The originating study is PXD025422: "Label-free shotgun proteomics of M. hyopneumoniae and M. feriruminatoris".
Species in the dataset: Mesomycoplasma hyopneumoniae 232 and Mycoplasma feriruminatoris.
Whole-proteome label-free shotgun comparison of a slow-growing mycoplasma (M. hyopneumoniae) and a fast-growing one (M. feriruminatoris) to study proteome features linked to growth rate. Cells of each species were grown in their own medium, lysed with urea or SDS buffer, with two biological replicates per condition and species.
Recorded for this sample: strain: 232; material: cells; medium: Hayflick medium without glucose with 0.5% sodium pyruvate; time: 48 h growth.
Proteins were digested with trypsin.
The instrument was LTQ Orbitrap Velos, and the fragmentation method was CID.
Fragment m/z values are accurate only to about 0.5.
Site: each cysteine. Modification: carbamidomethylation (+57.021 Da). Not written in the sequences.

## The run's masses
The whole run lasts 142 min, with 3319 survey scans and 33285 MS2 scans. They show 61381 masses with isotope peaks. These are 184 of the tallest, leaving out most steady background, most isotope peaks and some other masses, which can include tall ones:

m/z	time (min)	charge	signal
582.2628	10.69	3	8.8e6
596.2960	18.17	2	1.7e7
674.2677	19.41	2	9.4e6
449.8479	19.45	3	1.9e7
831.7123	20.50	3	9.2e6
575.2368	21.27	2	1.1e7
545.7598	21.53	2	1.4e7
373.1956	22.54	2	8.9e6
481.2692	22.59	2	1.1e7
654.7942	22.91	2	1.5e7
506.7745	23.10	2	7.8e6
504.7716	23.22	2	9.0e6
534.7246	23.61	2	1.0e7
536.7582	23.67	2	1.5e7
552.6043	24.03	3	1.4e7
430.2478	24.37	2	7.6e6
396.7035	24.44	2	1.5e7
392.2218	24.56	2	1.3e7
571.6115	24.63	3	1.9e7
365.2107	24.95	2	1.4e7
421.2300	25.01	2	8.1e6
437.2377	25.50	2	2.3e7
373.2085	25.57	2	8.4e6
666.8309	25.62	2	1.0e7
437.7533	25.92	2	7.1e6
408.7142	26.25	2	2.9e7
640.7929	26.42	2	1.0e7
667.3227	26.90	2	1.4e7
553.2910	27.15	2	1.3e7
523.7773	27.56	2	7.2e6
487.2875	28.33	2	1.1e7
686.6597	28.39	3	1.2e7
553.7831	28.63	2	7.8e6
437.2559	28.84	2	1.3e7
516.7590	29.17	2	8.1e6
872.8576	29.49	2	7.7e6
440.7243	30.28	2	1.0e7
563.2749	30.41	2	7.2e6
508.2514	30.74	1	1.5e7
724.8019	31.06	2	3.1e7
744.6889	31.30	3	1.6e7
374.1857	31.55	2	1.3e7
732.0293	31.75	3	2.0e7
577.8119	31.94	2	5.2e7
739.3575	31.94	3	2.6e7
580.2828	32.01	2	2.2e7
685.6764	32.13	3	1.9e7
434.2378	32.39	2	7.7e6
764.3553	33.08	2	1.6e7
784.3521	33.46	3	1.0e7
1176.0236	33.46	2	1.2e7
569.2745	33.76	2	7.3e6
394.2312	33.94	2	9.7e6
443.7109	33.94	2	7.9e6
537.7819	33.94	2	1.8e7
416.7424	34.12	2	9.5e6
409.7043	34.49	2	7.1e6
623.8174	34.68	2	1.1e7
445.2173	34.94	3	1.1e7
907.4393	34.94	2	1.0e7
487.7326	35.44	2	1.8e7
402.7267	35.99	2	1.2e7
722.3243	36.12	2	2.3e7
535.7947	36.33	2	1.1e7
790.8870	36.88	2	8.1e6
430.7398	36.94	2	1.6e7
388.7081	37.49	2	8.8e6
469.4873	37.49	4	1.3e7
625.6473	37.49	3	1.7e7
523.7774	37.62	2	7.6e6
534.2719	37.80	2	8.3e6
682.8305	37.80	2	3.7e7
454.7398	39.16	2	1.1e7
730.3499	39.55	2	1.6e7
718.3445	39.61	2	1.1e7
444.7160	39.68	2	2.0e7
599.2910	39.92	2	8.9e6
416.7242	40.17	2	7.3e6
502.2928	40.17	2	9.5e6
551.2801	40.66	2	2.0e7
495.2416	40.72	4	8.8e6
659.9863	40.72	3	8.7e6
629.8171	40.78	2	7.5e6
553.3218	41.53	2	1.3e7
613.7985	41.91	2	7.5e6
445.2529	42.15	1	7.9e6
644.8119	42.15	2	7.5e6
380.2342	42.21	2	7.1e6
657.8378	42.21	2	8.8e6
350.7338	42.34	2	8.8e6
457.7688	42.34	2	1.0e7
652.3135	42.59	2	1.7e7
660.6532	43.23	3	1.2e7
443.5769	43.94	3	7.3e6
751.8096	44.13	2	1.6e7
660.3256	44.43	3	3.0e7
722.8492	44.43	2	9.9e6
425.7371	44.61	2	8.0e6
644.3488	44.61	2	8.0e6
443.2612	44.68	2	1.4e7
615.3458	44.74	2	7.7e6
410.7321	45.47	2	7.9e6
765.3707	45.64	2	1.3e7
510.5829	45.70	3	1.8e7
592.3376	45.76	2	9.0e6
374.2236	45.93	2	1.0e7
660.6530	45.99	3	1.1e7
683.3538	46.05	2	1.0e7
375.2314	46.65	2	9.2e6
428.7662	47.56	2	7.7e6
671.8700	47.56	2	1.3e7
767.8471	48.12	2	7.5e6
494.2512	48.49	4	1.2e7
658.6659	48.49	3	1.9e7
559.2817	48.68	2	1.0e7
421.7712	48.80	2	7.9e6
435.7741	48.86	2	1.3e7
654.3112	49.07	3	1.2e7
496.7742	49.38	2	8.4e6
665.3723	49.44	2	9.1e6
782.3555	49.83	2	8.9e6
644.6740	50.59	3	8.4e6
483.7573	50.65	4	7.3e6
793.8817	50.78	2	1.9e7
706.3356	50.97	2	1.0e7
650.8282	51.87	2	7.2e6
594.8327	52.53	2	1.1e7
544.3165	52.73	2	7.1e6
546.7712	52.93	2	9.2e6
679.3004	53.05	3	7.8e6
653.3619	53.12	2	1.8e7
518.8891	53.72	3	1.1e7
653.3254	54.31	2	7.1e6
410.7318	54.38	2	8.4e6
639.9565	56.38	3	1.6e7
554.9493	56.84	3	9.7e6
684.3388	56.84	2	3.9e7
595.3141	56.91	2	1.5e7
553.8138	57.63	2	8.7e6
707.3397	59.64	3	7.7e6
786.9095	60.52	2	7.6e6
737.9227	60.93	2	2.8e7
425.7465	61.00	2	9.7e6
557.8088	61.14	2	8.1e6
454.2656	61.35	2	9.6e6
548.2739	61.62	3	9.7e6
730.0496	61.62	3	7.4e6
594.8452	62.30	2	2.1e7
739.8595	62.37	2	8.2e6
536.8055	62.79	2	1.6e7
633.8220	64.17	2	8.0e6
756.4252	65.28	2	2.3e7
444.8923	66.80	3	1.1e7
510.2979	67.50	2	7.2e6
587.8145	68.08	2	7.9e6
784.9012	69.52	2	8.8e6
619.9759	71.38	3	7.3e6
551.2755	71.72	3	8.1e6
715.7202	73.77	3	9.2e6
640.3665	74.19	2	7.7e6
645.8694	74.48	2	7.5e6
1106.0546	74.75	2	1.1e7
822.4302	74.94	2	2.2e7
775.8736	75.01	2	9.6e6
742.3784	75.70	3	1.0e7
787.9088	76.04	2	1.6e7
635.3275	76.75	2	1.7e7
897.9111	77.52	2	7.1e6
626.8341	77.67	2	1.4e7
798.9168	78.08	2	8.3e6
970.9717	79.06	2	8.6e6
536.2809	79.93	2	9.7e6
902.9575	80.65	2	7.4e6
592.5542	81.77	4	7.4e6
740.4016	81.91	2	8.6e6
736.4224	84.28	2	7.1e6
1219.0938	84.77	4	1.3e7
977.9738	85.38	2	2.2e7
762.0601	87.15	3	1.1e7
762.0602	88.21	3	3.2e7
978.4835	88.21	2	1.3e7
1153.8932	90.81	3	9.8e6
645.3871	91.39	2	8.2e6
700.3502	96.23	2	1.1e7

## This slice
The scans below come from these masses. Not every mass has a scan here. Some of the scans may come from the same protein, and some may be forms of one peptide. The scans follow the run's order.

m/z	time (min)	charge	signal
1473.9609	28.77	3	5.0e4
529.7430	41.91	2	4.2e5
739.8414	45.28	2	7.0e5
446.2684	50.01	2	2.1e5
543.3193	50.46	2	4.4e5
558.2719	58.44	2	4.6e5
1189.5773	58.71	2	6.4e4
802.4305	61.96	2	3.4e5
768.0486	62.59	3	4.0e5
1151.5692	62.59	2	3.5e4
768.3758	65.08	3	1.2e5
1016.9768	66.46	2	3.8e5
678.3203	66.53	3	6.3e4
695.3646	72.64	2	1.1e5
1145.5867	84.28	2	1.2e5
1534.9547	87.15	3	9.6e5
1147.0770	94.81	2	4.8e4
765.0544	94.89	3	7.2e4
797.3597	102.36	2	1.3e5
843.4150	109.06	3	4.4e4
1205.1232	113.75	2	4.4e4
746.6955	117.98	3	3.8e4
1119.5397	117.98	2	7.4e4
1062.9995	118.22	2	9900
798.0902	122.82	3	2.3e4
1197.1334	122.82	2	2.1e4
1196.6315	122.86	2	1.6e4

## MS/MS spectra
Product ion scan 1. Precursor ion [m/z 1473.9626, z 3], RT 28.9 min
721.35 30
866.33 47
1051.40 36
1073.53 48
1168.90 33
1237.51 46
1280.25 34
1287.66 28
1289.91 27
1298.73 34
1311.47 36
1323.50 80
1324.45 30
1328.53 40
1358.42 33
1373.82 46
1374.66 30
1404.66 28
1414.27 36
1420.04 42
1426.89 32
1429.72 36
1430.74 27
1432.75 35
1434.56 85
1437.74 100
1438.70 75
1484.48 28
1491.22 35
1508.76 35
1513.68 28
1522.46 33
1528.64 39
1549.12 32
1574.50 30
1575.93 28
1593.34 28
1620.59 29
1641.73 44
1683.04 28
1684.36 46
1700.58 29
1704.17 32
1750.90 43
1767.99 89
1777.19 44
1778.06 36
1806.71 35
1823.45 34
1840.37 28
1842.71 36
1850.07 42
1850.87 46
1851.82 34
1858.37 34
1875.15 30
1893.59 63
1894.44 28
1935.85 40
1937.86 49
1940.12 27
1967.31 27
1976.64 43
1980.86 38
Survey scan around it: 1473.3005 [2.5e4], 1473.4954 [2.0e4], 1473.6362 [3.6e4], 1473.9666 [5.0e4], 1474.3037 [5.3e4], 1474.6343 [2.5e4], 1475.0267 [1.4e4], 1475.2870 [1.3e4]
ID: no confident match

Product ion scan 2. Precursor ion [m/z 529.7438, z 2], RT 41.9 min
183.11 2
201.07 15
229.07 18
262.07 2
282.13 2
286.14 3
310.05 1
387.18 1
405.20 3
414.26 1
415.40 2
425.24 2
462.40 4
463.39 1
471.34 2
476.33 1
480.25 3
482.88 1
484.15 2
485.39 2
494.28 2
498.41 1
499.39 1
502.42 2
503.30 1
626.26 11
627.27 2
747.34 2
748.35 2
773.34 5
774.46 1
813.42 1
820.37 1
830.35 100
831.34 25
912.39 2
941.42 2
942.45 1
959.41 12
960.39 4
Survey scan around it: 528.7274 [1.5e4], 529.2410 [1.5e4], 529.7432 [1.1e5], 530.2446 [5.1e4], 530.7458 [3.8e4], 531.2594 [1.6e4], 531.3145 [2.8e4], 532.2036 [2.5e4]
ID: VEGFNSYDK
Match confidence: high, 98%
From: DUF31 domain-containing protein (mhp244, Q601F8, Mesomycoplasma hyopneumoniae)
Peak assignments: 201.07 = a2; 229.07 = b2; 262.07 = y2; 286.14 = b3; 405.20 = a4; 425.24 = y3; 471.34 = y8-H2O++; 480.25 = y8++; 494.28 = y4-H2O; 626.26 = y5; 627.27 = y5 M+1; 773.34 = y6; 774.46 = y6 M+1; 830.35 = y7; 831.34 = y7 M+1; 912.39 = b8; 941.42 = y8-H2O; 959.41 = y8; 960.39 = y8 M+1

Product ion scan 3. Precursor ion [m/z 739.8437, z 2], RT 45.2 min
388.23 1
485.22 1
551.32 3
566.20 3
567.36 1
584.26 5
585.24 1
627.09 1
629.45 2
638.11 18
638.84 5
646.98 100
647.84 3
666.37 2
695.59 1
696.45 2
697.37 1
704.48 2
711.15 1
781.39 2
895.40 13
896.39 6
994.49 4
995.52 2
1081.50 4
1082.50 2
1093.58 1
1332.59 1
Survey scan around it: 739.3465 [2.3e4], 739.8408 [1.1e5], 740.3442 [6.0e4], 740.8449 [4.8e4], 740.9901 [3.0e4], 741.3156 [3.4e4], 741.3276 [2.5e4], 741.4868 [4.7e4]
ID: ADPNSVNDDYGAIK
Match confidence: high, 99%
From: DUF31 domain-containing protein (mhp244, Q601F8, Mesomycoplasma hyopneumoniae)
Peak assignments: 388.23 = y4; 485.22 = b5; 551.32 = y5; 566.20 = b6-H2O; 584.26 = b6; 585.24 = b6 M+1; 638.11 = y12-H2O++; 646.98 = y12++; 666.37 = y6; 704.48 = y13++; 781.39 = y7; 895.40 = y8; 896.39 = y8 M+1; 994.49 = y9; 995.52 = y9 M+1; 1081.50 = y10; 1082.50 = y10 M+1; 1332.59 = b13

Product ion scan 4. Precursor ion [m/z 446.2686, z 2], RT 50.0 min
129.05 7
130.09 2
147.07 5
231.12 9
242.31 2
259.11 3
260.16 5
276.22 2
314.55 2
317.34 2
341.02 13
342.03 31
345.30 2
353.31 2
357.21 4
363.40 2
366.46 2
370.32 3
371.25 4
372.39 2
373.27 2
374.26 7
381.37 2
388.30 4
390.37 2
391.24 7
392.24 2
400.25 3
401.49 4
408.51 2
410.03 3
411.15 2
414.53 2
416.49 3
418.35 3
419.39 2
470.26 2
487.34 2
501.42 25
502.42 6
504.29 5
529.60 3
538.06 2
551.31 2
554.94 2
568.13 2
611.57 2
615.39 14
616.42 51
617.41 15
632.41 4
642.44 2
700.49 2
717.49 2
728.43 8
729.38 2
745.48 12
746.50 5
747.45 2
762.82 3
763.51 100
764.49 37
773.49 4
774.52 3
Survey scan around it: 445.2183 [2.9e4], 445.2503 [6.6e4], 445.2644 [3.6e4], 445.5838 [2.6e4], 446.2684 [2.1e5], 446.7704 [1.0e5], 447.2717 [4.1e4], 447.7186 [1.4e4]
ID: KFDIQIK
Match confidence: high, 99%
From: DUF31 domain-containing protein (mhp244, Q601F8, Mesomycoplasma hyopneumoniae)
Peak assignments: 147.07 = y1; 259.11 = b2-NH3; 260.16 = y2; 276.22 = b2; 370.32 = y3-H2O; 371.25 = y3-NH3; 374.26 = b3-NH3; 388.30 = y3; 391.24 = b3; 392.24 = b3 M+1; 487.34 = b4-NH3; 501.42 = y4; 502.42 = y4 M+1; 504.29 = b4; 615.39 = b5-NH3; 616.42 = y5; 617.41 = y5 M+1; 632.41 = b5; 728.43 = b6-NH3; 729.38 = b6-NH3 M+1; 745.48 = b6; 763.51 = y6; 764.49 = y6 M+1

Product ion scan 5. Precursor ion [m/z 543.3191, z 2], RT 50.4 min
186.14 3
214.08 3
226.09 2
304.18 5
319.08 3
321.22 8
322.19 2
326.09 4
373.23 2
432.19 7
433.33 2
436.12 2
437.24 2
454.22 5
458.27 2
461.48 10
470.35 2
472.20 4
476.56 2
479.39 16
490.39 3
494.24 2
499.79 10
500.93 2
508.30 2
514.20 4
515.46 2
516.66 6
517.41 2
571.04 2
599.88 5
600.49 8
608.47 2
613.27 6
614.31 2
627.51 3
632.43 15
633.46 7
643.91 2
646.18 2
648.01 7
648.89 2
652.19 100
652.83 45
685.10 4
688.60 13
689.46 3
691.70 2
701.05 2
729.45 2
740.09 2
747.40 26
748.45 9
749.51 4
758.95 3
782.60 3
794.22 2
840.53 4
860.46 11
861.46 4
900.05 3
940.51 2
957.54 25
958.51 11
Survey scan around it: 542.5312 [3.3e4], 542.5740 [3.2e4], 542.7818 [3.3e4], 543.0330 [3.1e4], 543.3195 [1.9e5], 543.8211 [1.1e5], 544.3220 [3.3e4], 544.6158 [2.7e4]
ID: KPLDSIISGR
Match confidence: high, 98%
From: DUF31 domain-containing protein (mhp244, Q601F8, Mesomycoplasma hyopneumoniae)
Peak assignments: 214.08 = y2-H2O; 226.09 = b2; 319.08 = y3; 321.22 = b3-H2O; 432.19 = y4; 433.33 = y4 M+1; 437.24 = b4-NH3; 454.22 = b4; 479.39 = y9++; 632.43 = y6; 633.46 = y6 M+1; 747.40 = y7; 748.45 = y7 M+1; 860.46 = y8; 861.46 = y8 M+1; 940.51 = y9-NH3; 957.54 = y9; 958.51 = y9 M+1

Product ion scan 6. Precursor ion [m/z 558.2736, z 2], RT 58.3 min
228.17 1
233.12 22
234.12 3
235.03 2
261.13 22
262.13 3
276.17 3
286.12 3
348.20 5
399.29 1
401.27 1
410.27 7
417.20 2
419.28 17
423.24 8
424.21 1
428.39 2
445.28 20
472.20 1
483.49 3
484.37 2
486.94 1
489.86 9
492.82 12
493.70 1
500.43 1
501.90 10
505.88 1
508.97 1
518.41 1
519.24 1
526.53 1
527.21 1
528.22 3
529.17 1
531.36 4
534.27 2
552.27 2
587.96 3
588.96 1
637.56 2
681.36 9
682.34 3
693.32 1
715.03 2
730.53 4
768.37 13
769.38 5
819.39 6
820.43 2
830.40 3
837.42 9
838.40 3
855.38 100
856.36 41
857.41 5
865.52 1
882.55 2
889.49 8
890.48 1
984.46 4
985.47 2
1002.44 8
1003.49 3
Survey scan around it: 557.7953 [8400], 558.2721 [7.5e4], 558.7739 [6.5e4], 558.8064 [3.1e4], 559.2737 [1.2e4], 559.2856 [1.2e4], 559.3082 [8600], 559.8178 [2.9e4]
ID: IFSSEEFTR
Match confidence: high, 99%
From: DUF31 domain-containing protein (mhp244, Q601F8, Mesomycoplasma hyopneumoniae)
Peak assignments: 233.12 = a2; 261.13 = b2; 276.17 = y2; 348.20 = b3; 417.20 = b4-H2O; 419.28 = y7-H2O++; 423.24 = y3; 424.21 = y3 M+1; 428.39 = y7++; 492.82 = y8-H2O++; 501.90 = y8++; 681.36 = y5; 682.34 = y5 M+1; 693.32 = b6; 768.37 = y6; 769.38 = y6 M+1; 837.42 = y7-H2O; 855.38 = y7; 856.36 = y7 M+1; 984.46 = y8-H2O; 1002.44 = y8; 1003.49 = y8 M+1

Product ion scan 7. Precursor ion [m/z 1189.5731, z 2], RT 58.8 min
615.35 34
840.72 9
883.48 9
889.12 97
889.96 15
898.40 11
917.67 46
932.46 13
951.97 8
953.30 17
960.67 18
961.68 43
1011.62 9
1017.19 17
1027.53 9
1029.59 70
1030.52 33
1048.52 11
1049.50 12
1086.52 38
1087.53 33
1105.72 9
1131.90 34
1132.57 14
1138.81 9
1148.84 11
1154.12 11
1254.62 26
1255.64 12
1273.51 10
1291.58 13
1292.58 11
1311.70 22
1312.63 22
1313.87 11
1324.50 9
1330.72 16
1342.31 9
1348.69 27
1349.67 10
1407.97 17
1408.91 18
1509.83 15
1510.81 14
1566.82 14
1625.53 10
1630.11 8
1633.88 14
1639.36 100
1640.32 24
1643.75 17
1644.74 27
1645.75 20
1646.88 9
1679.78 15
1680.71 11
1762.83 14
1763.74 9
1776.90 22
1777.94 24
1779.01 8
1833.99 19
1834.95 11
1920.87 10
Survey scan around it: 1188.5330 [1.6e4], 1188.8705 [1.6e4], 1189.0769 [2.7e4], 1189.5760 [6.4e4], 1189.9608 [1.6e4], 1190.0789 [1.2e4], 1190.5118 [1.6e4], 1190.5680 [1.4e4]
ID: no reliable match

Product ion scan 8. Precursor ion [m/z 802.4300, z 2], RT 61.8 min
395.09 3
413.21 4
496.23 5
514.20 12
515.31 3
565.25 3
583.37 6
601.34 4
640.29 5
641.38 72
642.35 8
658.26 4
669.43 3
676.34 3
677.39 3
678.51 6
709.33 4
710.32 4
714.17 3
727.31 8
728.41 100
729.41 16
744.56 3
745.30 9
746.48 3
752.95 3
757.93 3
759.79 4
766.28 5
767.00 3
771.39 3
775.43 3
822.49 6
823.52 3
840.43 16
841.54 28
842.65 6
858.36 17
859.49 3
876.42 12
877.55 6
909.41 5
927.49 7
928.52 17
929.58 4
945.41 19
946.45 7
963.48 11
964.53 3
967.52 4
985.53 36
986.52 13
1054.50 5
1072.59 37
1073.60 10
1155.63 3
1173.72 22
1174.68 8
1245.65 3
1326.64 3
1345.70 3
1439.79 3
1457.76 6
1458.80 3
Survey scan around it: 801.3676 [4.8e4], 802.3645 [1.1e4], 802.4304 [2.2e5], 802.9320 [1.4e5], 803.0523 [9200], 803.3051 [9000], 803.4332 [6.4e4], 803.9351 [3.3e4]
ID: ETSLTSGSISPGQVIK
Match confidence: high, 99%
From: DUF31 domain-containing protein (mhp244, Q601F8, Mesomycoplasma hyopneumoniae)
Peak assignments: 413.21 = b4-H2O; 514.20 = b5-H2O; 515.31 = b5-H2O M+1; 601.34 = b6-H2O; 641.38 = y6; 642.35 = y6 M+1; 658.26 = b7-H2O; 676.34 = b7; 728.41 = y7; 729.41 = y7 M+1; 745.30 = b8-H2O; 746.48 = b8-H2O M+1; 841.54 = y8; 842.65 = y8 M+1; 858.36 = b9-H2O; 859.49 = b9-H2O M+1; 876.42 = b9; 877.55 = b9 M+1; 928.52 = y9; 929.58 = y9 M+1; 945.41 = b10-H2O; 946.45 = b10-H2O M+1; 963.48 = b10; 964.53 = b10 M+1; 967.52 = y10-H2O; 985.53 = y10; 986.52 = y10 M+1; 1054.50 = y11-H2O; 1072.59 = y11; 1073.60 = y11 M+1; 1155.63 = y12-H2O; 1173.72 = y12; 1174.68 = y12 M+1; 1245.65 = b13; 1326.64 = b14-H2O; 1439.79 = b15-H2O

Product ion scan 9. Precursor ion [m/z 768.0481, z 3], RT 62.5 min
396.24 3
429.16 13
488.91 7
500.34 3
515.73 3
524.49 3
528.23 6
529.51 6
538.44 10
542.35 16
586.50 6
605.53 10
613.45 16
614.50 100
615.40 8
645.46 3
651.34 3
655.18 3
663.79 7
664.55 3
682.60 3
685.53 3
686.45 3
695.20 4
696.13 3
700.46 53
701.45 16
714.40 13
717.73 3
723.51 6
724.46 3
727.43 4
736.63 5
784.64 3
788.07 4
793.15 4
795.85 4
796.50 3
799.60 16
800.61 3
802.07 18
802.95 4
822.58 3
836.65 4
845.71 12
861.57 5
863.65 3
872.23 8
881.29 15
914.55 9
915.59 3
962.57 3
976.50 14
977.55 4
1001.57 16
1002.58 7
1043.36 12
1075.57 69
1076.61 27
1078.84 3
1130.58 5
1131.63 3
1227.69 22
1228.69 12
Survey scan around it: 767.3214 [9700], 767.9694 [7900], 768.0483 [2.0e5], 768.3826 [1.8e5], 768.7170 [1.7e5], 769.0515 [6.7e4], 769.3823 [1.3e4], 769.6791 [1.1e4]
ID: LRNSDQFDVPESDVSAPNIAK
Match confidence: high, 99%
From: DUF31 domain-containing protein (mhp244, Q601F8, Mesomycoplasma hyopneumoniae)
Peak assignments: 538.44 = b9++; 542.35 = y5; 605.53 = y12-H2O++; 613.45 = y6; 614.50 = y12++; 651.34 = b11++; 700.46 = y7; 701.45 = y7 M+1; 714.40 = b6; 799.60 = y8; 800.61 = y8 M+1; 802.07 = b14++; 845.71 = b15++; 861.57 = b7; 881.29 = b16++; 914.55 = y9; 915.59 = y9 M+1; 976.50 = b8; 1001.57 = y10; 1002.58 = y10 M+1; 1043.36 = b19++; 1075.57 = b9; 1076.61 = b9 M+1; 1130.58 = y11; 1131.63 = y11 M+1; 1227.69 = y12; 1228.69 = y12 M+1

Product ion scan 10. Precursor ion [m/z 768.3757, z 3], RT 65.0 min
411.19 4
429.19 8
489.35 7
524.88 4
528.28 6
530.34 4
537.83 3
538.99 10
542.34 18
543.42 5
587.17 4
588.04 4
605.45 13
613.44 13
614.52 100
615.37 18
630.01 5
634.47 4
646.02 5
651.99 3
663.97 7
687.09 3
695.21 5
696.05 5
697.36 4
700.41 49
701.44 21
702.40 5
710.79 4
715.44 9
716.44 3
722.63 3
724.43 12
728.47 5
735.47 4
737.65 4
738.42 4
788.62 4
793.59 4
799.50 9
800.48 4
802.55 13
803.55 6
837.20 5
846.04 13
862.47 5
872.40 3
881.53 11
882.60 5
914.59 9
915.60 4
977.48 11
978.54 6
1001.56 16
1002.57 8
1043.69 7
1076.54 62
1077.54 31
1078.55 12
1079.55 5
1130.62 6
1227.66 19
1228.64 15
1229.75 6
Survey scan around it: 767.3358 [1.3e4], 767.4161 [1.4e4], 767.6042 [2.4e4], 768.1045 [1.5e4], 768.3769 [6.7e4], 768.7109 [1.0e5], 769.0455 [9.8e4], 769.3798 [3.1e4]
Relative to scan 9, this peptide measures about 0.98 Da heavier. Recurring here: that scan's y6, y7, y8, y9, y10, y11, y12 and y12++.
ID: LRN[Deamidated]SDQFDVPESDVSAPNIAK
Match confidence: medium, 65%
Close rivals: LRNSDQ[Deamidated]FDVPESDVSAPNIAK (very low, 30%)
From: DUF31 domain-containing protein (mhp244, Q601F8, Mesomycoplasma hyopneumoniae)
Peak assignments (best match): 538.99 = b9++; 542.34 = y5; 543.42 = y5 M+1; 605.45 = y12-H2O++; 613.44 = y6; 614.52 = y12++; 651.99 = b11++; 663.97 = y13++; 697.36 = b6-H2O; 700.41 = y7; 701.44 = y7 M+1; 715.44 = b6; 716.44 = b6 M+1; 799.50 = y8; 800.48 = y8 M+1; 802.55 = b14++; 846.04 = b15++; 862.47 = b7; 881.53 = b16++; 914.59 = y9; 915.60 = y9 M+1; 977.48 = b8; 978.54 = b8 M+1; 1001.56 = y10; 1002.57 = y10 M+1; 1043.69 = b19++; 1076.54 = b9; 1077.54 = b9 M+1; 1130.62 = y11; 1227.66 = y12; 1228.64 = y12 M+1

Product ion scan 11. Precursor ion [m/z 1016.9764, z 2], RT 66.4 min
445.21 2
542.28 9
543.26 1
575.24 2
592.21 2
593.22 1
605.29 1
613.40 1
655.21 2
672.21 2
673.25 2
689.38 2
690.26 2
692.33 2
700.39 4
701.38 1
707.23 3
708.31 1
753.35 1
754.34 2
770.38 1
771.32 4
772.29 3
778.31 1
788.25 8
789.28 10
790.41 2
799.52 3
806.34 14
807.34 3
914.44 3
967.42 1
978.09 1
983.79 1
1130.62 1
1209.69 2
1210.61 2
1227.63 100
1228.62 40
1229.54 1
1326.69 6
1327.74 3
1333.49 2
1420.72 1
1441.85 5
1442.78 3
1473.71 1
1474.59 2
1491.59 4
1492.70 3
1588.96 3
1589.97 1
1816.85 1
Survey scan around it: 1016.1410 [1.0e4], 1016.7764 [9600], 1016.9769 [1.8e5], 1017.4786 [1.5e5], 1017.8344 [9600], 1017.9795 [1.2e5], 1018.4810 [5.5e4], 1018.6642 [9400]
Compared with scan 9, the neutral mass is about 269.18 Da lighter. Recurring here: scan 9's y5, y6, y7, y8, y9 and y12. Moved by the same mass: scan 9's b8 to 707.23 (b6 here), b9 to 806.34 (b7 here).
ID: NSDQFDVPESDVSAPNIAK
Match confidence: high, 99%
From: DUF31 domain-containing protein (mhp244, Q601F8, Mesomycoplasma hyopneumoniae)
Peak assignments: 542.28 = y5; 543.26 = y5 M+1; 575.24 = b5-NH3; 613.40 = y6; 689.38 = b6-H2O; 700.39 = y7; 701.38 = y7 M+1; 707.23 = b6; 708.31 = b6 M+1; 788.25 = b7-H2O; 789.28 = b7-NH3; 790.41 = b7-NH3 M+1; 799.52 = y8; 806.34 = b7; 807.34 = b7 M+1; 914.44 = y9; 1227.63 = y12; 1228.62 = y12 M+1; 1326.69 = y13; 1327.74 = y13 M+1; 1441.85 = y14; 1442.78 = y14 M+1; 1474.59 = b14-NH3; 1491.59 = b14; 1492.70 = b14 M+1; 1588.96 = y15; 1589.97 = y15 M+1

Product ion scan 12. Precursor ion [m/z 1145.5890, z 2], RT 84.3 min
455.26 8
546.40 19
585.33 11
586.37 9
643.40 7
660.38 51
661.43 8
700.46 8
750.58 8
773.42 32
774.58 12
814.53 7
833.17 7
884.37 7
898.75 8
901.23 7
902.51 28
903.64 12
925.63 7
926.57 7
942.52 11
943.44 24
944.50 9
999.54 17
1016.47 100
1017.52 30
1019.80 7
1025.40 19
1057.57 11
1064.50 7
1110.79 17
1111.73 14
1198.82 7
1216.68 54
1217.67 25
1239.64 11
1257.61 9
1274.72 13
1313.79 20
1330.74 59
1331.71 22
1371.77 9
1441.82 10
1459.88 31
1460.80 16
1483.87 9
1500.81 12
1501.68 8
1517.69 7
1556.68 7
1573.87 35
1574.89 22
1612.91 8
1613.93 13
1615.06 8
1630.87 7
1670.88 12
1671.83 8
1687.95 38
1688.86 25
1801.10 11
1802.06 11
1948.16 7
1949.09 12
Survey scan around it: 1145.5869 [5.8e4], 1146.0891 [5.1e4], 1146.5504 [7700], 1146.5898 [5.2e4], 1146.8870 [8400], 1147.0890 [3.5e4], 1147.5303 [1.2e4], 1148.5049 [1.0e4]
ID: QITFLNNENSLNEINSQIAK
Match confidence: high, 99%
From: DUF31 domain-containing protein (mhp244, Q601F8, Mesomycoplasma hyopneumoniae)
Peak assignments: 546.40 = y5; 585.33 = b5-H2O; 643.40 = y6-NH3; 660.38 = y6; 661.43 = y6 M+1; 700.46 = b6-NH3; 773.42 = y7; 774.58 = y7 M+1; 814.53 = b7-NH3; 901.23 = y16++; 902.51 = y8; 903.64 = y8 M+1; 942.52 = b8-H2O; 943.44 = b8-NH3; 944.50 = b8-NH3 M+1; 999.54 = y9-NH3; 1016.47 = y9; 1017.52 = y9 M+1; 1025.40 = y18++; 1057.57 = b9-NH3; 1198.82 = y11-H2O; 1216.68 = y11; 1217.67 = y11 M+1; 1257.61 = b11-NH3; 1274.72 = b11; 1313.79 = y12-NH3; 1330.74 = y12; 1331.71 = y12 M+1; 1371.77 = b12-NH3; 1441.82 = y13-H2O; 1459.88 = y13; 1460.80 = y13 M+1; 1500.81 = b13-NH3; 1501.68 = b13-NH3 M+1; 1517.69 = b13; 1556.68 = y14-NH3; 1573.87 = y14; 1574.89 = y14 M+1; 1612.91 = b14-H2O; 1630.87 = b14; 1670.88 = y15-NH3; 1671.83 = y15-NH3 M+1; 1687.95 = y15; 1688.86 = y15 M+1; 1801.10 = y16; 1802.06 = y16 M+1; 1948.16 = y17

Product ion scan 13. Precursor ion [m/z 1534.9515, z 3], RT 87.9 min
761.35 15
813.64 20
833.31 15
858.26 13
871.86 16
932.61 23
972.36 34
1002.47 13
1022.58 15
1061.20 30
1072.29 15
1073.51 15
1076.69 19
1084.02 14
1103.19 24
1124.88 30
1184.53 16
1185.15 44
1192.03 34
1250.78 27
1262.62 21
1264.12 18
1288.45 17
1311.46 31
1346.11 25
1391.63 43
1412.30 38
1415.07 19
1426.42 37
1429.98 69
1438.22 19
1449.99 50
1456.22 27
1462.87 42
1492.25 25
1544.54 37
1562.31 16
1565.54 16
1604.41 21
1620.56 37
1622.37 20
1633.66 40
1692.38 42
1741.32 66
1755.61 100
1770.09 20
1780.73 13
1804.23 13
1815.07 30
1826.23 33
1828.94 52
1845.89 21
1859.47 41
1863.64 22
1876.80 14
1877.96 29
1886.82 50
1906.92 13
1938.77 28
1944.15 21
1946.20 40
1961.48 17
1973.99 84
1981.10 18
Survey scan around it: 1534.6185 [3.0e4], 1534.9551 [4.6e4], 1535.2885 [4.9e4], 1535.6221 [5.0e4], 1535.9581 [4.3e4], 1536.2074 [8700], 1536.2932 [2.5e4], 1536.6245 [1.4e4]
ID: no reliable match

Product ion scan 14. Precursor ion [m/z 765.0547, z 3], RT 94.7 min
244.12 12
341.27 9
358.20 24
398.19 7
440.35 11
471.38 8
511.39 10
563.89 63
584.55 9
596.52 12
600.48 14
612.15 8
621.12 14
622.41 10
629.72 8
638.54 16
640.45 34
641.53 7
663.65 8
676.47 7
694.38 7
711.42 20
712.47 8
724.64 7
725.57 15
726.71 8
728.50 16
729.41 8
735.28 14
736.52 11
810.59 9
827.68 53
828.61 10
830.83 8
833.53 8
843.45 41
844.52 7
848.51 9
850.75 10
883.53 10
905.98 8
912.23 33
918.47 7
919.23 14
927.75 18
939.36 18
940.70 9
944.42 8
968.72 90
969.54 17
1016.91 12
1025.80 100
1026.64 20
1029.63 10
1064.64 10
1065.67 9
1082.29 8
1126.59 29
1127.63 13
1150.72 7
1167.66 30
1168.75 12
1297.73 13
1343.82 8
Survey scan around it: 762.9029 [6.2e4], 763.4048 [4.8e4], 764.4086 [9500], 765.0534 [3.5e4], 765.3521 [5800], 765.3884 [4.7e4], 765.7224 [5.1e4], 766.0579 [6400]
ID: IGGLVAEIGENNPWDQELNPK
Match confidence: high, 99%
From: DUF31 domain-containing protein (mhp244, Q601F8, Mesomycoplasma hyopneumoniae)
Peak assignments: 244.12 = y2; 341.27 = b4; 358.20 = y3; 440.35 = b5; 471.38 = y4; 511.39 = b6; 563.89 = y9++; 584.55 = b12++; 600.48 = y5; 621.12 = y10++; 622.41 = b7-H2O; 640.45 = b7; 641.53 = b7 M+1; 711.42 = y6-NH3; 712.47 = y6-NH3 M+1; 728.50 = y6; 729.41 = y6 M+1; 810.59 = b9; 827.68 = y14++; 843.45 = y7; 844.52 = y7 M+1; 912.23 = b17++; 918.47 = y16-H2O++; 927.75 = y16++; 968.72 = b18++; 1025.80 = b19++; 1029.63 = y8; 1126.59 = y9; 1127.63 = y9 M+1; 1150.72 = b12-NH3; 1167.66 = b12; 1168.75 = b12 M+1

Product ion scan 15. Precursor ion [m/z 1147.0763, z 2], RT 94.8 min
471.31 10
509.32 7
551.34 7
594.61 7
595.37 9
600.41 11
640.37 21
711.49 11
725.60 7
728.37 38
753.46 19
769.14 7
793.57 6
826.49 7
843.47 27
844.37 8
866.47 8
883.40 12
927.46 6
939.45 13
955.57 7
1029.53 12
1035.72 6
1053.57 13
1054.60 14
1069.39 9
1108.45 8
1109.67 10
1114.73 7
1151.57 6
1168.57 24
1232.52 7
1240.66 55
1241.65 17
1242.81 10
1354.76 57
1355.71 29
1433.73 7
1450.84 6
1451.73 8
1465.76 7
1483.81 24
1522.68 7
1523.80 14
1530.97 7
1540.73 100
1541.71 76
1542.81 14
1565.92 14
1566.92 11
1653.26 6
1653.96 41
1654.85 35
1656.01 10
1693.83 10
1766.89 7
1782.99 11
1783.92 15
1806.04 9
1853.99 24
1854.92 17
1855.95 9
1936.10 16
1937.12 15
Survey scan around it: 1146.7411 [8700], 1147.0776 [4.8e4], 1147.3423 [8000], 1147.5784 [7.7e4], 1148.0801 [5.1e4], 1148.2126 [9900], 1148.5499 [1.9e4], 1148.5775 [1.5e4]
Same neutral mass as scan 14, at another charge and at about the same time. The peaks in common include scan 14's b7, y4, y5, y6, y7, y8 and y16++.
ID: IGGLVAEIGENNPWDQELNPK
Match confidence: fairly high, 95%
From: DUF31 domain-containing protein (mhp244, Q601F8, Mesomycoplasma hyopneumoniae)
Peak assignments: 471.31 = y4; 600.41 = y5; 640.37 = b7; 711.49 = y6-NH3; 725.60 = a8; 728.37 = y6; 753.46 = b8; 793.57 = b9-NH3; 826.49 = y7-NH3; 843.47 = y7; 844.37 = y7 M+1; 927.46 = y16++; 939.45 = b10; 1029.53 = y8; 1035.72 = b11-H2O; 1053.57 = b11; 1108.45 = y9-H2O; 1109.67 = y9-NH3; 1240.66 = y10; 1241.65 = y10 M+1; 1354.76 = y11; 1355.71 = y11 M+1; 1433.73 = b14-NH3; 1450.84 = b14; 1465.76 = y12-H2O; 1483.81 = y12; 1522.68 = y13-H2O; 1523.80 = y13-NH3; 1540.73 = y13; 1541.71 = y13 M+1; 1565.92 = b15; 1566.92 = b15 M+1; 1653.96 = y14; 1654.85 = y14 M+1; 1693.83 = b16; 1782.99 = y15; 1853.99 = y16; 1854.92 = y16 M+1; 1936.10 = b18; 1937.12 = b18 M+1

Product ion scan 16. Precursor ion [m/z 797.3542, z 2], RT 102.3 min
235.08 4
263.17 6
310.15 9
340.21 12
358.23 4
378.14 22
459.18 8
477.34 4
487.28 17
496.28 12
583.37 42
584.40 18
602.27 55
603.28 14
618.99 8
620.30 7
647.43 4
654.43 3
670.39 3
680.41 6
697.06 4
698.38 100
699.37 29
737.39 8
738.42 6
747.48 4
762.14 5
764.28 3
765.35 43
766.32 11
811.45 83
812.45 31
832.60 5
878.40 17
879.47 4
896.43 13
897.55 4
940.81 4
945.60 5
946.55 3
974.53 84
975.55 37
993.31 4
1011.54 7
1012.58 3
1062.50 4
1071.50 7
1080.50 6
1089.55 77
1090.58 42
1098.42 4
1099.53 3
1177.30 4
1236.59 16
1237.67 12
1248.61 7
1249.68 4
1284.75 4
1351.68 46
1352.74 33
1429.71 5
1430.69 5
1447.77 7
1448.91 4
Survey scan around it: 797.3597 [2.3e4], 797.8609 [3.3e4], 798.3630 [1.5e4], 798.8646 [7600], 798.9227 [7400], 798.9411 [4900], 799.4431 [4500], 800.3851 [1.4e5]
ID: EIDFDYLDSWYK
Match confidence: fairly high, 90%
From: DUF31 domain-containing protein (mhp244, Q601F8, Mesomycoplasma hyopneumoniae)
Peak assignments: 310.15 = y2; 340.21 = b3-H2O; 358.23 = b3; 477.34 = a4; 487.28 = b4-H2O; 496.28 = y3; 583.37 = y4; 584.40 = y4 M+1; 602.27 = b5-H2O; 603.28 = b5-H2O M+1; 618.99 = y9++; 620.30 = b5; 680.41 = y5-H2O; 698.38 = y5; 699.37 = y5 M+1; 765.35 = b6-H2O; 766.32 = b6-H2O M+1; 811.45 = y6; 812.45 = y6 M+1; 878.40 = b7-H2O; 896.43 = b7; 897.55 = b7 M+1; 974.53 = y7; 975.55 = y7 M+1; 1011.54 = b8; 1012.58 = b8 M+1; 1071.50 = y8-H2O; 1080.50 = b9-H2O; 1089.55 = y8; 1090.58 = y8 M+1; 1098.42 = b9; 1236.59 = y9; 1237.67 = y9 M+1; 1351.68 = y10; 1352.74 = y10 M+1; 1429.71 = b11-H2O

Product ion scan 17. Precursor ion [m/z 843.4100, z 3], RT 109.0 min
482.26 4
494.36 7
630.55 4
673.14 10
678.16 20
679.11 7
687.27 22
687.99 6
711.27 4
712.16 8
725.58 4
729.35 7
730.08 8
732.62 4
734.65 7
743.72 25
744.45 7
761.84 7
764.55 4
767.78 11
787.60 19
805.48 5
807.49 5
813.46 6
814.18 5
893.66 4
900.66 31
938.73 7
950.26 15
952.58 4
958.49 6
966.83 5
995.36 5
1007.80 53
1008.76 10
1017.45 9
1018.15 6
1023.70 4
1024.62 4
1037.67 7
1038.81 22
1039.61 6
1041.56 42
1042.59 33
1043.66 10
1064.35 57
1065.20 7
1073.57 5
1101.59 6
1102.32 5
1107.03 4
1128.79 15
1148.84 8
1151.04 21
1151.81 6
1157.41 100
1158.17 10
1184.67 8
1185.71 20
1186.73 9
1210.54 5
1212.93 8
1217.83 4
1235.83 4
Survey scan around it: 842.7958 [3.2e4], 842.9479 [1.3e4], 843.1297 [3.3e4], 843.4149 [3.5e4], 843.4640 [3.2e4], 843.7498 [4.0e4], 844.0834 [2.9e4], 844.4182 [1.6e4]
ID: NTGEIDVILSIYHDSFNNYVSK
Match confidence: fairly high, 90%
From: DUF31 domain-containing protein (mhp244, Q601F8, Mesomycoplasma hyopneumoniae)
Peak assignments: 687.27 = y11++; 729.35 = b7; 743.72 = y12++; 787.60 = y13++; 900.66 = y15++; 950.26 = y16++; 958.49 = y8; 1007.80 = y17++; 1017.45 = b18++; 1064.35 = y18++; 1073.57 = y9; 1128.79 = y19++; 1157.41 = y20++; 1210.54 = y10

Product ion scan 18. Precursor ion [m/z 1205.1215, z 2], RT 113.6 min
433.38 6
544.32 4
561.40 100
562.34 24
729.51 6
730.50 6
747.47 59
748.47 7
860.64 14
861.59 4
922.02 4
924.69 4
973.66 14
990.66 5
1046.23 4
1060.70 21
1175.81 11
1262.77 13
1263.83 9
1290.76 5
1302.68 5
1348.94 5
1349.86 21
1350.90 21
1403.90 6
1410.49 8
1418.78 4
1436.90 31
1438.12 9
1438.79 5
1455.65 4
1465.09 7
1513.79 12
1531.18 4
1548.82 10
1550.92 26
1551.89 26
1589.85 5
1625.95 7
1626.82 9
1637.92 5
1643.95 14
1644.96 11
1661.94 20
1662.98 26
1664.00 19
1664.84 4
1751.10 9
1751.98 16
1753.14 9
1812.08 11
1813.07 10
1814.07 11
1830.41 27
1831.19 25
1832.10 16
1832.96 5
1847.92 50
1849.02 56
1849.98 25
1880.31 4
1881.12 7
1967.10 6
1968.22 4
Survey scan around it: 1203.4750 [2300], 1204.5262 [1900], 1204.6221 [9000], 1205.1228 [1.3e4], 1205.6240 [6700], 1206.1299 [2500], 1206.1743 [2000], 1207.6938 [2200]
ID: LQSISESLNSSSDSLLWPLFGK via the M+1 peak
Match confidence: high, 99%
From: DUF31 domain-containing protein (mhp244, Q601F8, Mesomycoplasma hyopneumoniae)
Peak assignments: 544.32 = y5-NH3; 561.40 = y5; 562.34 = y5 M+1; 729.51 = y6-H2O; 730.50 = y6-NH3; 747.47 = y6; 748.47 = y6 M+1; 860.64 = y7; 861.59 = y7 M+1; 973.66 = y8; 1060.70 = y9; 1175.81 = y10; 1262.77 = y11; 1263.83 = y11 M+1; 1349.86 = y12; 1350.90 = y12 M+1; 1436.90 = y13; 1548.82 = b15; 1550.92 = y14; 1551.89 = y14 M+1; 1643.95 = b16-H2O; 1644.96 = b16-H2O M+1; 1661.94 = b16; 1664.00 = y15; 1664.84 = y15 M+1; 1751.10 = y16; 1847.92 = b17; 1849.02 = b17 M+1; 1967.10 = y18; 1968.22 = y18 M+1

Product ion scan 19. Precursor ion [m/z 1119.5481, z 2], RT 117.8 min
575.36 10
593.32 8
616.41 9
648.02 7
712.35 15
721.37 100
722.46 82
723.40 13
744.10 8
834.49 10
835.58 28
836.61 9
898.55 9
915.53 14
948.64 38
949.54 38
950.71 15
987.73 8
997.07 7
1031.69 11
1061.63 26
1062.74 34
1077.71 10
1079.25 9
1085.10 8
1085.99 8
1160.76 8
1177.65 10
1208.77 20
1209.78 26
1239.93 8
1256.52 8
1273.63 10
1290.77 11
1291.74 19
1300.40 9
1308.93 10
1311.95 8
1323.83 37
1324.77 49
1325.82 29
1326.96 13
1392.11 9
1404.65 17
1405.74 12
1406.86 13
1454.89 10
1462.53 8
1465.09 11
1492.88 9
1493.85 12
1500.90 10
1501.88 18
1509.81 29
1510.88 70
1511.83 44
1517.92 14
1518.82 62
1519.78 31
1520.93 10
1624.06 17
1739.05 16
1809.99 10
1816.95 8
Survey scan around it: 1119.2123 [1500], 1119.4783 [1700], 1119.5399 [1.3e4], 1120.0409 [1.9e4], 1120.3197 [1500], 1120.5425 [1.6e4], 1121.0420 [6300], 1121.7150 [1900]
ID: LDSNADIWDFLNLPSNFEK
Match confidence: fairly high, 90%
From: DUF31 domain-containing protein (mhp244, Q601F8, Mesomycoplasma hyopneumoniae)
Peak assignments: 616.41 = b6; 712.35 = b7-NH3; 721.37 = y6; 834.49 = y7; 898.55 = b8-NH3; 915.53 = b8; 948.64 = y8; 1061.63 = y9; 1177.65 = b10; 1208.77 = y10; 1273.63 = b11-NH3; 1290.77 = b11; 1323.83 = y11; 1404.65 = b12; 1405.74 = b12 M+1; 1492.88 = y12-NH3; 1500.90 = b13-NH3; 1509.81 = y12; 1517.92 = b13

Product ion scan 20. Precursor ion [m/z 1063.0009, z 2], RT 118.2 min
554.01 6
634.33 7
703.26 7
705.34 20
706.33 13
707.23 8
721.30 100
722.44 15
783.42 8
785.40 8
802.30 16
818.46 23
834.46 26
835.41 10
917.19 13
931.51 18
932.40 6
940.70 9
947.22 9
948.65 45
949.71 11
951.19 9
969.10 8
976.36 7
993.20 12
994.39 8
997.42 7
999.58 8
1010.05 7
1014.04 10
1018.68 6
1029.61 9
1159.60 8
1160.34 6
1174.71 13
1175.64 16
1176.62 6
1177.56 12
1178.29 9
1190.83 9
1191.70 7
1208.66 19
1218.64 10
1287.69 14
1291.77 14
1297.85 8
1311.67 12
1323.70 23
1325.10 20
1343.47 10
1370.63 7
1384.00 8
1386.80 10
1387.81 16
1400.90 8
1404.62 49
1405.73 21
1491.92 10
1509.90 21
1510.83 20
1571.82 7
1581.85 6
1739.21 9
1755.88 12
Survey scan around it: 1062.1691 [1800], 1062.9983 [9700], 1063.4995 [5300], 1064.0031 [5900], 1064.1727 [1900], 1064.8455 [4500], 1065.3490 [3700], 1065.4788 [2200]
Relative to scan 19, the neutral mass is about 113.09 Da lighter. Shared peaks include scan 19's y6, y7, y8, y10, y11 and y12. Moved by the same mass: scan 19's b8 to 802.30 (b7 here), b11 to 1177.56 (b10 here), b12 to 1291.77 (b11 here), b13 to 1404.62 (b12 here).
ID: DSNADIWDFLNLPSNFEK
Match confidence: fairly high, 90%
From: DUF31 domain-containing protein (mhp244, Q601F8, Mesomycoplasma hyopneumoniae)
Peak assignments: 703.26 = y6-H2O; 721.30 = y6; 722.44 = y6 M+1; 785.40 = b7-NH3; 802.30 = b7; 834.46 = y7; 835.41 = y7 M+1; 917.19 = b8; 931.51 = y8-NH3; 932.40 = y8-NH3 M+1; 948.65 = y8; 949.71 = y8 M+1; 1159.60 = b10-H2O; 1160.34 = b10-NH3; 1177.56 = b10; 1208.66 = y10; 1291.77 = b11; 1323.70 = y11; 1386.80 = b12-H2O; 1404.62 = b12; 1405.73 = b12 M+1; 1509.90 = y12; 1510.83 = y12 M+1; 1571.82 = b14-NH3

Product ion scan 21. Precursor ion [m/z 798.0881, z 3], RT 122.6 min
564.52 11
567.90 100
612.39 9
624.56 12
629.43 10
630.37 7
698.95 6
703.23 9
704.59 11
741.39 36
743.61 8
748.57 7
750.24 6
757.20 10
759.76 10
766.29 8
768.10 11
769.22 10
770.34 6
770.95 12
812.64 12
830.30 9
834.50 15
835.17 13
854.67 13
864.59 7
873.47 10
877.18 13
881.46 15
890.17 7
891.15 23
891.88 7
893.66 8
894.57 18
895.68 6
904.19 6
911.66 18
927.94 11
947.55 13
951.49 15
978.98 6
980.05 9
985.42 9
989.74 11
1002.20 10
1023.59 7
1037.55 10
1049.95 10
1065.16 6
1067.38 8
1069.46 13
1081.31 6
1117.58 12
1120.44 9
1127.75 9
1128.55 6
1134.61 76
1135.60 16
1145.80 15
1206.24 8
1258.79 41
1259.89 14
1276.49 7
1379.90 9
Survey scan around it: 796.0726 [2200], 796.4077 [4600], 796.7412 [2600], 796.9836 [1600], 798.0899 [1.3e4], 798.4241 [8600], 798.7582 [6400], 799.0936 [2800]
ID: LLNSAILWSFIPGVDNYDLNK
Match confidence: high, 99%
From: DUF31 domain-containing protein (mhp244, Q601F8, Mesomycoplasma hyopneumoniae)
Peak assignments: 564.52 = b10-H2O++; 567.90 = y10++; 612.39 = b6; 624.56 = y11++; 741.39 = y13++; 766.29 = y6; 834.50 = y14++; 881.46 = y7; 891.15 = y15++; 893.66 = b8-H2O; 894.57 = b8-NH3; 895.68 = b8-NH3 M+1; 911.66 = b8; 947.55 = y16++; 1037.55 = y9; 1117.58 = y10-NH3; 1134.61 = y10; 1135.60 = y10 M+1; 1145.80 = b10; 1258.79 = b11; 1259.89 = b11 M+1

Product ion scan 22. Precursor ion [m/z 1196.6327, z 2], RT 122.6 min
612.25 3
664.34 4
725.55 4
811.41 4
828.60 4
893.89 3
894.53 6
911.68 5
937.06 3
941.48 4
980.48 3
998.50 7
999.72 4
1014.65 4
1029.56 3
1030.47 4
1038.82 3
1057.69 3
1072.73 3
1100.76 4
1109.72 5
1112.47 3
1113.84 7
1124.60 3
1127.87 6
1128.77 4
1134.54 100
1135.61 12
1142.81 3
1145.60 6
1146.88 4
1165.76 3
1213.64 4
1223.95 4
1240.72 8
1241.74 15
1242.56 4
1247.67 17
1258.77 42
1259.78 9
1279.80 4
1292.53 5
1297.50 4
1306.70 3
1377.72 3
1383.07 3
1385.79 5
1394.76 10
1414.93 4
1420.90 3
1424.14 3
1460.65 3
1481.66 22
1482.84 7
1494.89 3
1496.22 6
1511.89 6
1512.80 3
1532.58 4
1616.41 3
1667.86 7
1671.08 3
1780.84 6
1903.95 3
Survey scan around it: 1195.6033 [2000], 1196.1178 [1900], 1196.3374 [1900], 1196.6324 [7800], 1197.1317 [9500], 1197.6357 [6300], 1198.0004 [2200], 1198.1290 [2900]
Same neutral mass as scan 21, in a different charge state and at about the same time. The peaks in common include scan 21's b8, b10, b11 and y10.
ID: LLNSAILWSFIPGVDNYDLNK
Match confidence: fairly high, 90%
From: DUF31 domain-containing protein (mhp244, Q601F8, Mesomycoplasma hyopneumoniae)
Peak assignments: 725.55 = b7; 894.53 = b8-NH3; 911.68 = b8; 980.48 = y8; 998.50 = b9; 1134.54 = y10; 1135.61 = y10 M+1; 1145.60 = b10; 1240.72 = b11-H2O; 1241.74 = b11-NH3; 1242.56 = b11-NH3 M+1; 1247.67 = y11; 1258.77 = b11; 1259.78 = b11 M+1; 1377.72 = y12-NH3; 1394.76 = y12; 1481.66 = y13; 1482.84 = y13 M+1; 1494.89 = b14-NH3; 1511.89 = b14; 1512.80 = b14 M+1; 1667.86 = y14; 1780.84 = y15; 1903.95 = b17

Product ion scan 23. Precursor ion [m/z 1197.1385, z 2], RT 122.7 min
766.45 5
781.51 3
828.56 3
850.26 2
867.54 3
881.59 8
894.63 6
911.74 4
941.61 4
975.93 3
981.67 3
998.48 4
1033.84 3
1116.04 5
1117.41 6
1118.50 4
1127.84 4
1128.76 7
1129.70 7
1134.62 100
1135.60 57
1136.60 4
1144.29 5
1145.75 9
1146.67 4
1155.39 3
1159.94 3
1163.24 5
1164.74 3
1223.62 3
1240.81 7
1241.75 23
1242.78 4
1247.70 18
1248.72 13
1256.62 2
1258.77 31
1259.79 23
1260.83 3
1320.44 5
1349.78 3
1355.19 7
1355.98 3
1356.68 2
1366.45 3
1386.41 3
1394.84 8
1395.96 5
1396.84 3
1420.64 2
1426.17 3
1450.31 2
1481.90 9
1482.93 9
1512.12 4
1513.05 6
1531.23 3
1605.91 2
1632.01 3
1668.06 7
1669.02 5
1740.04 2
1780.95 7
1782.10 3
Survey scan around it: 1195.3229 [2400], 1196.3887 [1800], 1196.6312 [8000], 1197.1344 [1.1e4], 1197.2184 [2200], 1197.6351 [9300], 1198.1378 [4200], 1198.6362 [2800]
ID: LLNSAILWSFIPGVDNYDLNK via the M+1 peak
Match confidence: fairly high, 90%
From: DUF31 domain-containing protein (mhp244, Q601F8, Mesomycoplasma hyopneumoniae)
Peak assignments: 766.45 = y6; 881.59 = y7; 894.63 = b8-NH3; 911.74 = b8; 981.67 = b9-NH3; 1128.76 = b10-NH3; 1134.62 = y10; 1135.60 = y10 M+1; 1145.75 = b10; 1146.67 = b10 M+1; 1240.81 = b11-H2O; 1241.75 = b11-NH3; 1242.78 = b11-NH3 M+1; 1247.70 = y11; 1248.72 = y11 M+1; 1258.77 = b11; 1259.79 = b11 M+1; 1394.84 = y12 or b13-H2O; 1481.90 = y13; 1482.93 = y13 M+1; 1780.95 = y15; 1782.10 = y15 M+1

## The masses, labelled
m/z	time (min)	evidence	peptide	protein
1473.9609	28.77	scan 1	no label	-
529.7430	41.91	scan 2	VEGFNSYDK	mhp244
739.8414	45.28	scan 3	ADPNSVNDDYGAIK	mhp244
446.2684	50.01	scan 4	KFDIQIK	mhp244
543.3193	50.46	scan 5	KPLDSIISGR	mhp244
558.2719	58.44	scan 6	IFSSEEFTR	mhp244
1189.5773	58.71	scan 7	no label	-
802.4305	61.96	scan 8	ETSLTSGSISPGQVIK	mhp244
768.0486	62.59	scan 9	LRNSDQFDVPESDVSAPNIAK	mhp244
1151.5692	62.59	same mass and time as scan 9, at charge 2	LRNSDQFDVPESDVSAPNIAK	mhp244
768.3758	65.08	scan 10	LRN[Deamidated]SDQFDVPESDVSAPNIAK (site uncertain)	mhp244
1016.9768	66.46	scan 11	NSDQFDVPESDVSAPNIAK	mhp244
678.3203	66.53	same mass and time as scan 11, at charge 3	NSDQFDVPESDVSAPNIAK	mhp244
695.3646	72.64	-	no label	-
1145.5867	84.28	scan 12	QITFLNNENSLNEINSQIAK	mhp244
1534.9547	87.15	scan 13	no label	-
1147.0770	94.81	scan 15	IGGLVAEIGENNPWDQELNPK	mhp244
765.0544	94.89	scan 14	IGGLVAEIGENNPWDQELNPK	mhp244
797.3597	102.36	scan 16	EIDFDYLDSWYK	mhp244
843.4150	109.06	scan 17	NTGEIDVILSIYHDSFNNYVSK	mhp244
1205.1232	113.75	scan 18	LQSISESLNSSSDSLLWPLFGK via the M+1 peak	mhp244
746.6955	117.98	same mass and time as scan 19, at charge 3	LDSNADIWDFLNLPSNFEK	mhp244
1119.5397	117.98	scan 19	LDSNADIWDFLNLPSNFEK	mhp244
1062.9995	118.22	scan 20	DSNADIWDFLNLPSNFEK	mhp244
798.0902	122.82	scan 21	LLNSAILWSFIPGVDNYDLNK	mhp244
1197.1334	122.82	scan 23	LLNSAILWSFIPGVDNYDLNK via the M+1 peak	mhp244
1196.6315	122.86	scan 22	LLNSAILWSFIPGVDNYDLNK	mhp244

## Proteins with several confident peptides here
- Scans 2, 3, 4, 5, 6, 8, 9, 10, 11, 12, 14, 15, 16, 17, 18, 19, 20, 21, 22 and 23: 16 peptides of DUF31 domain-containing protein (mhp244, Q601F8, Mesomycoplasma hyopneumoniae). These scans cover residues 77-107, 123-142, 147-188, 249-267, 273-293, 321-342, 426-471 and 482-503 of its 983 residues.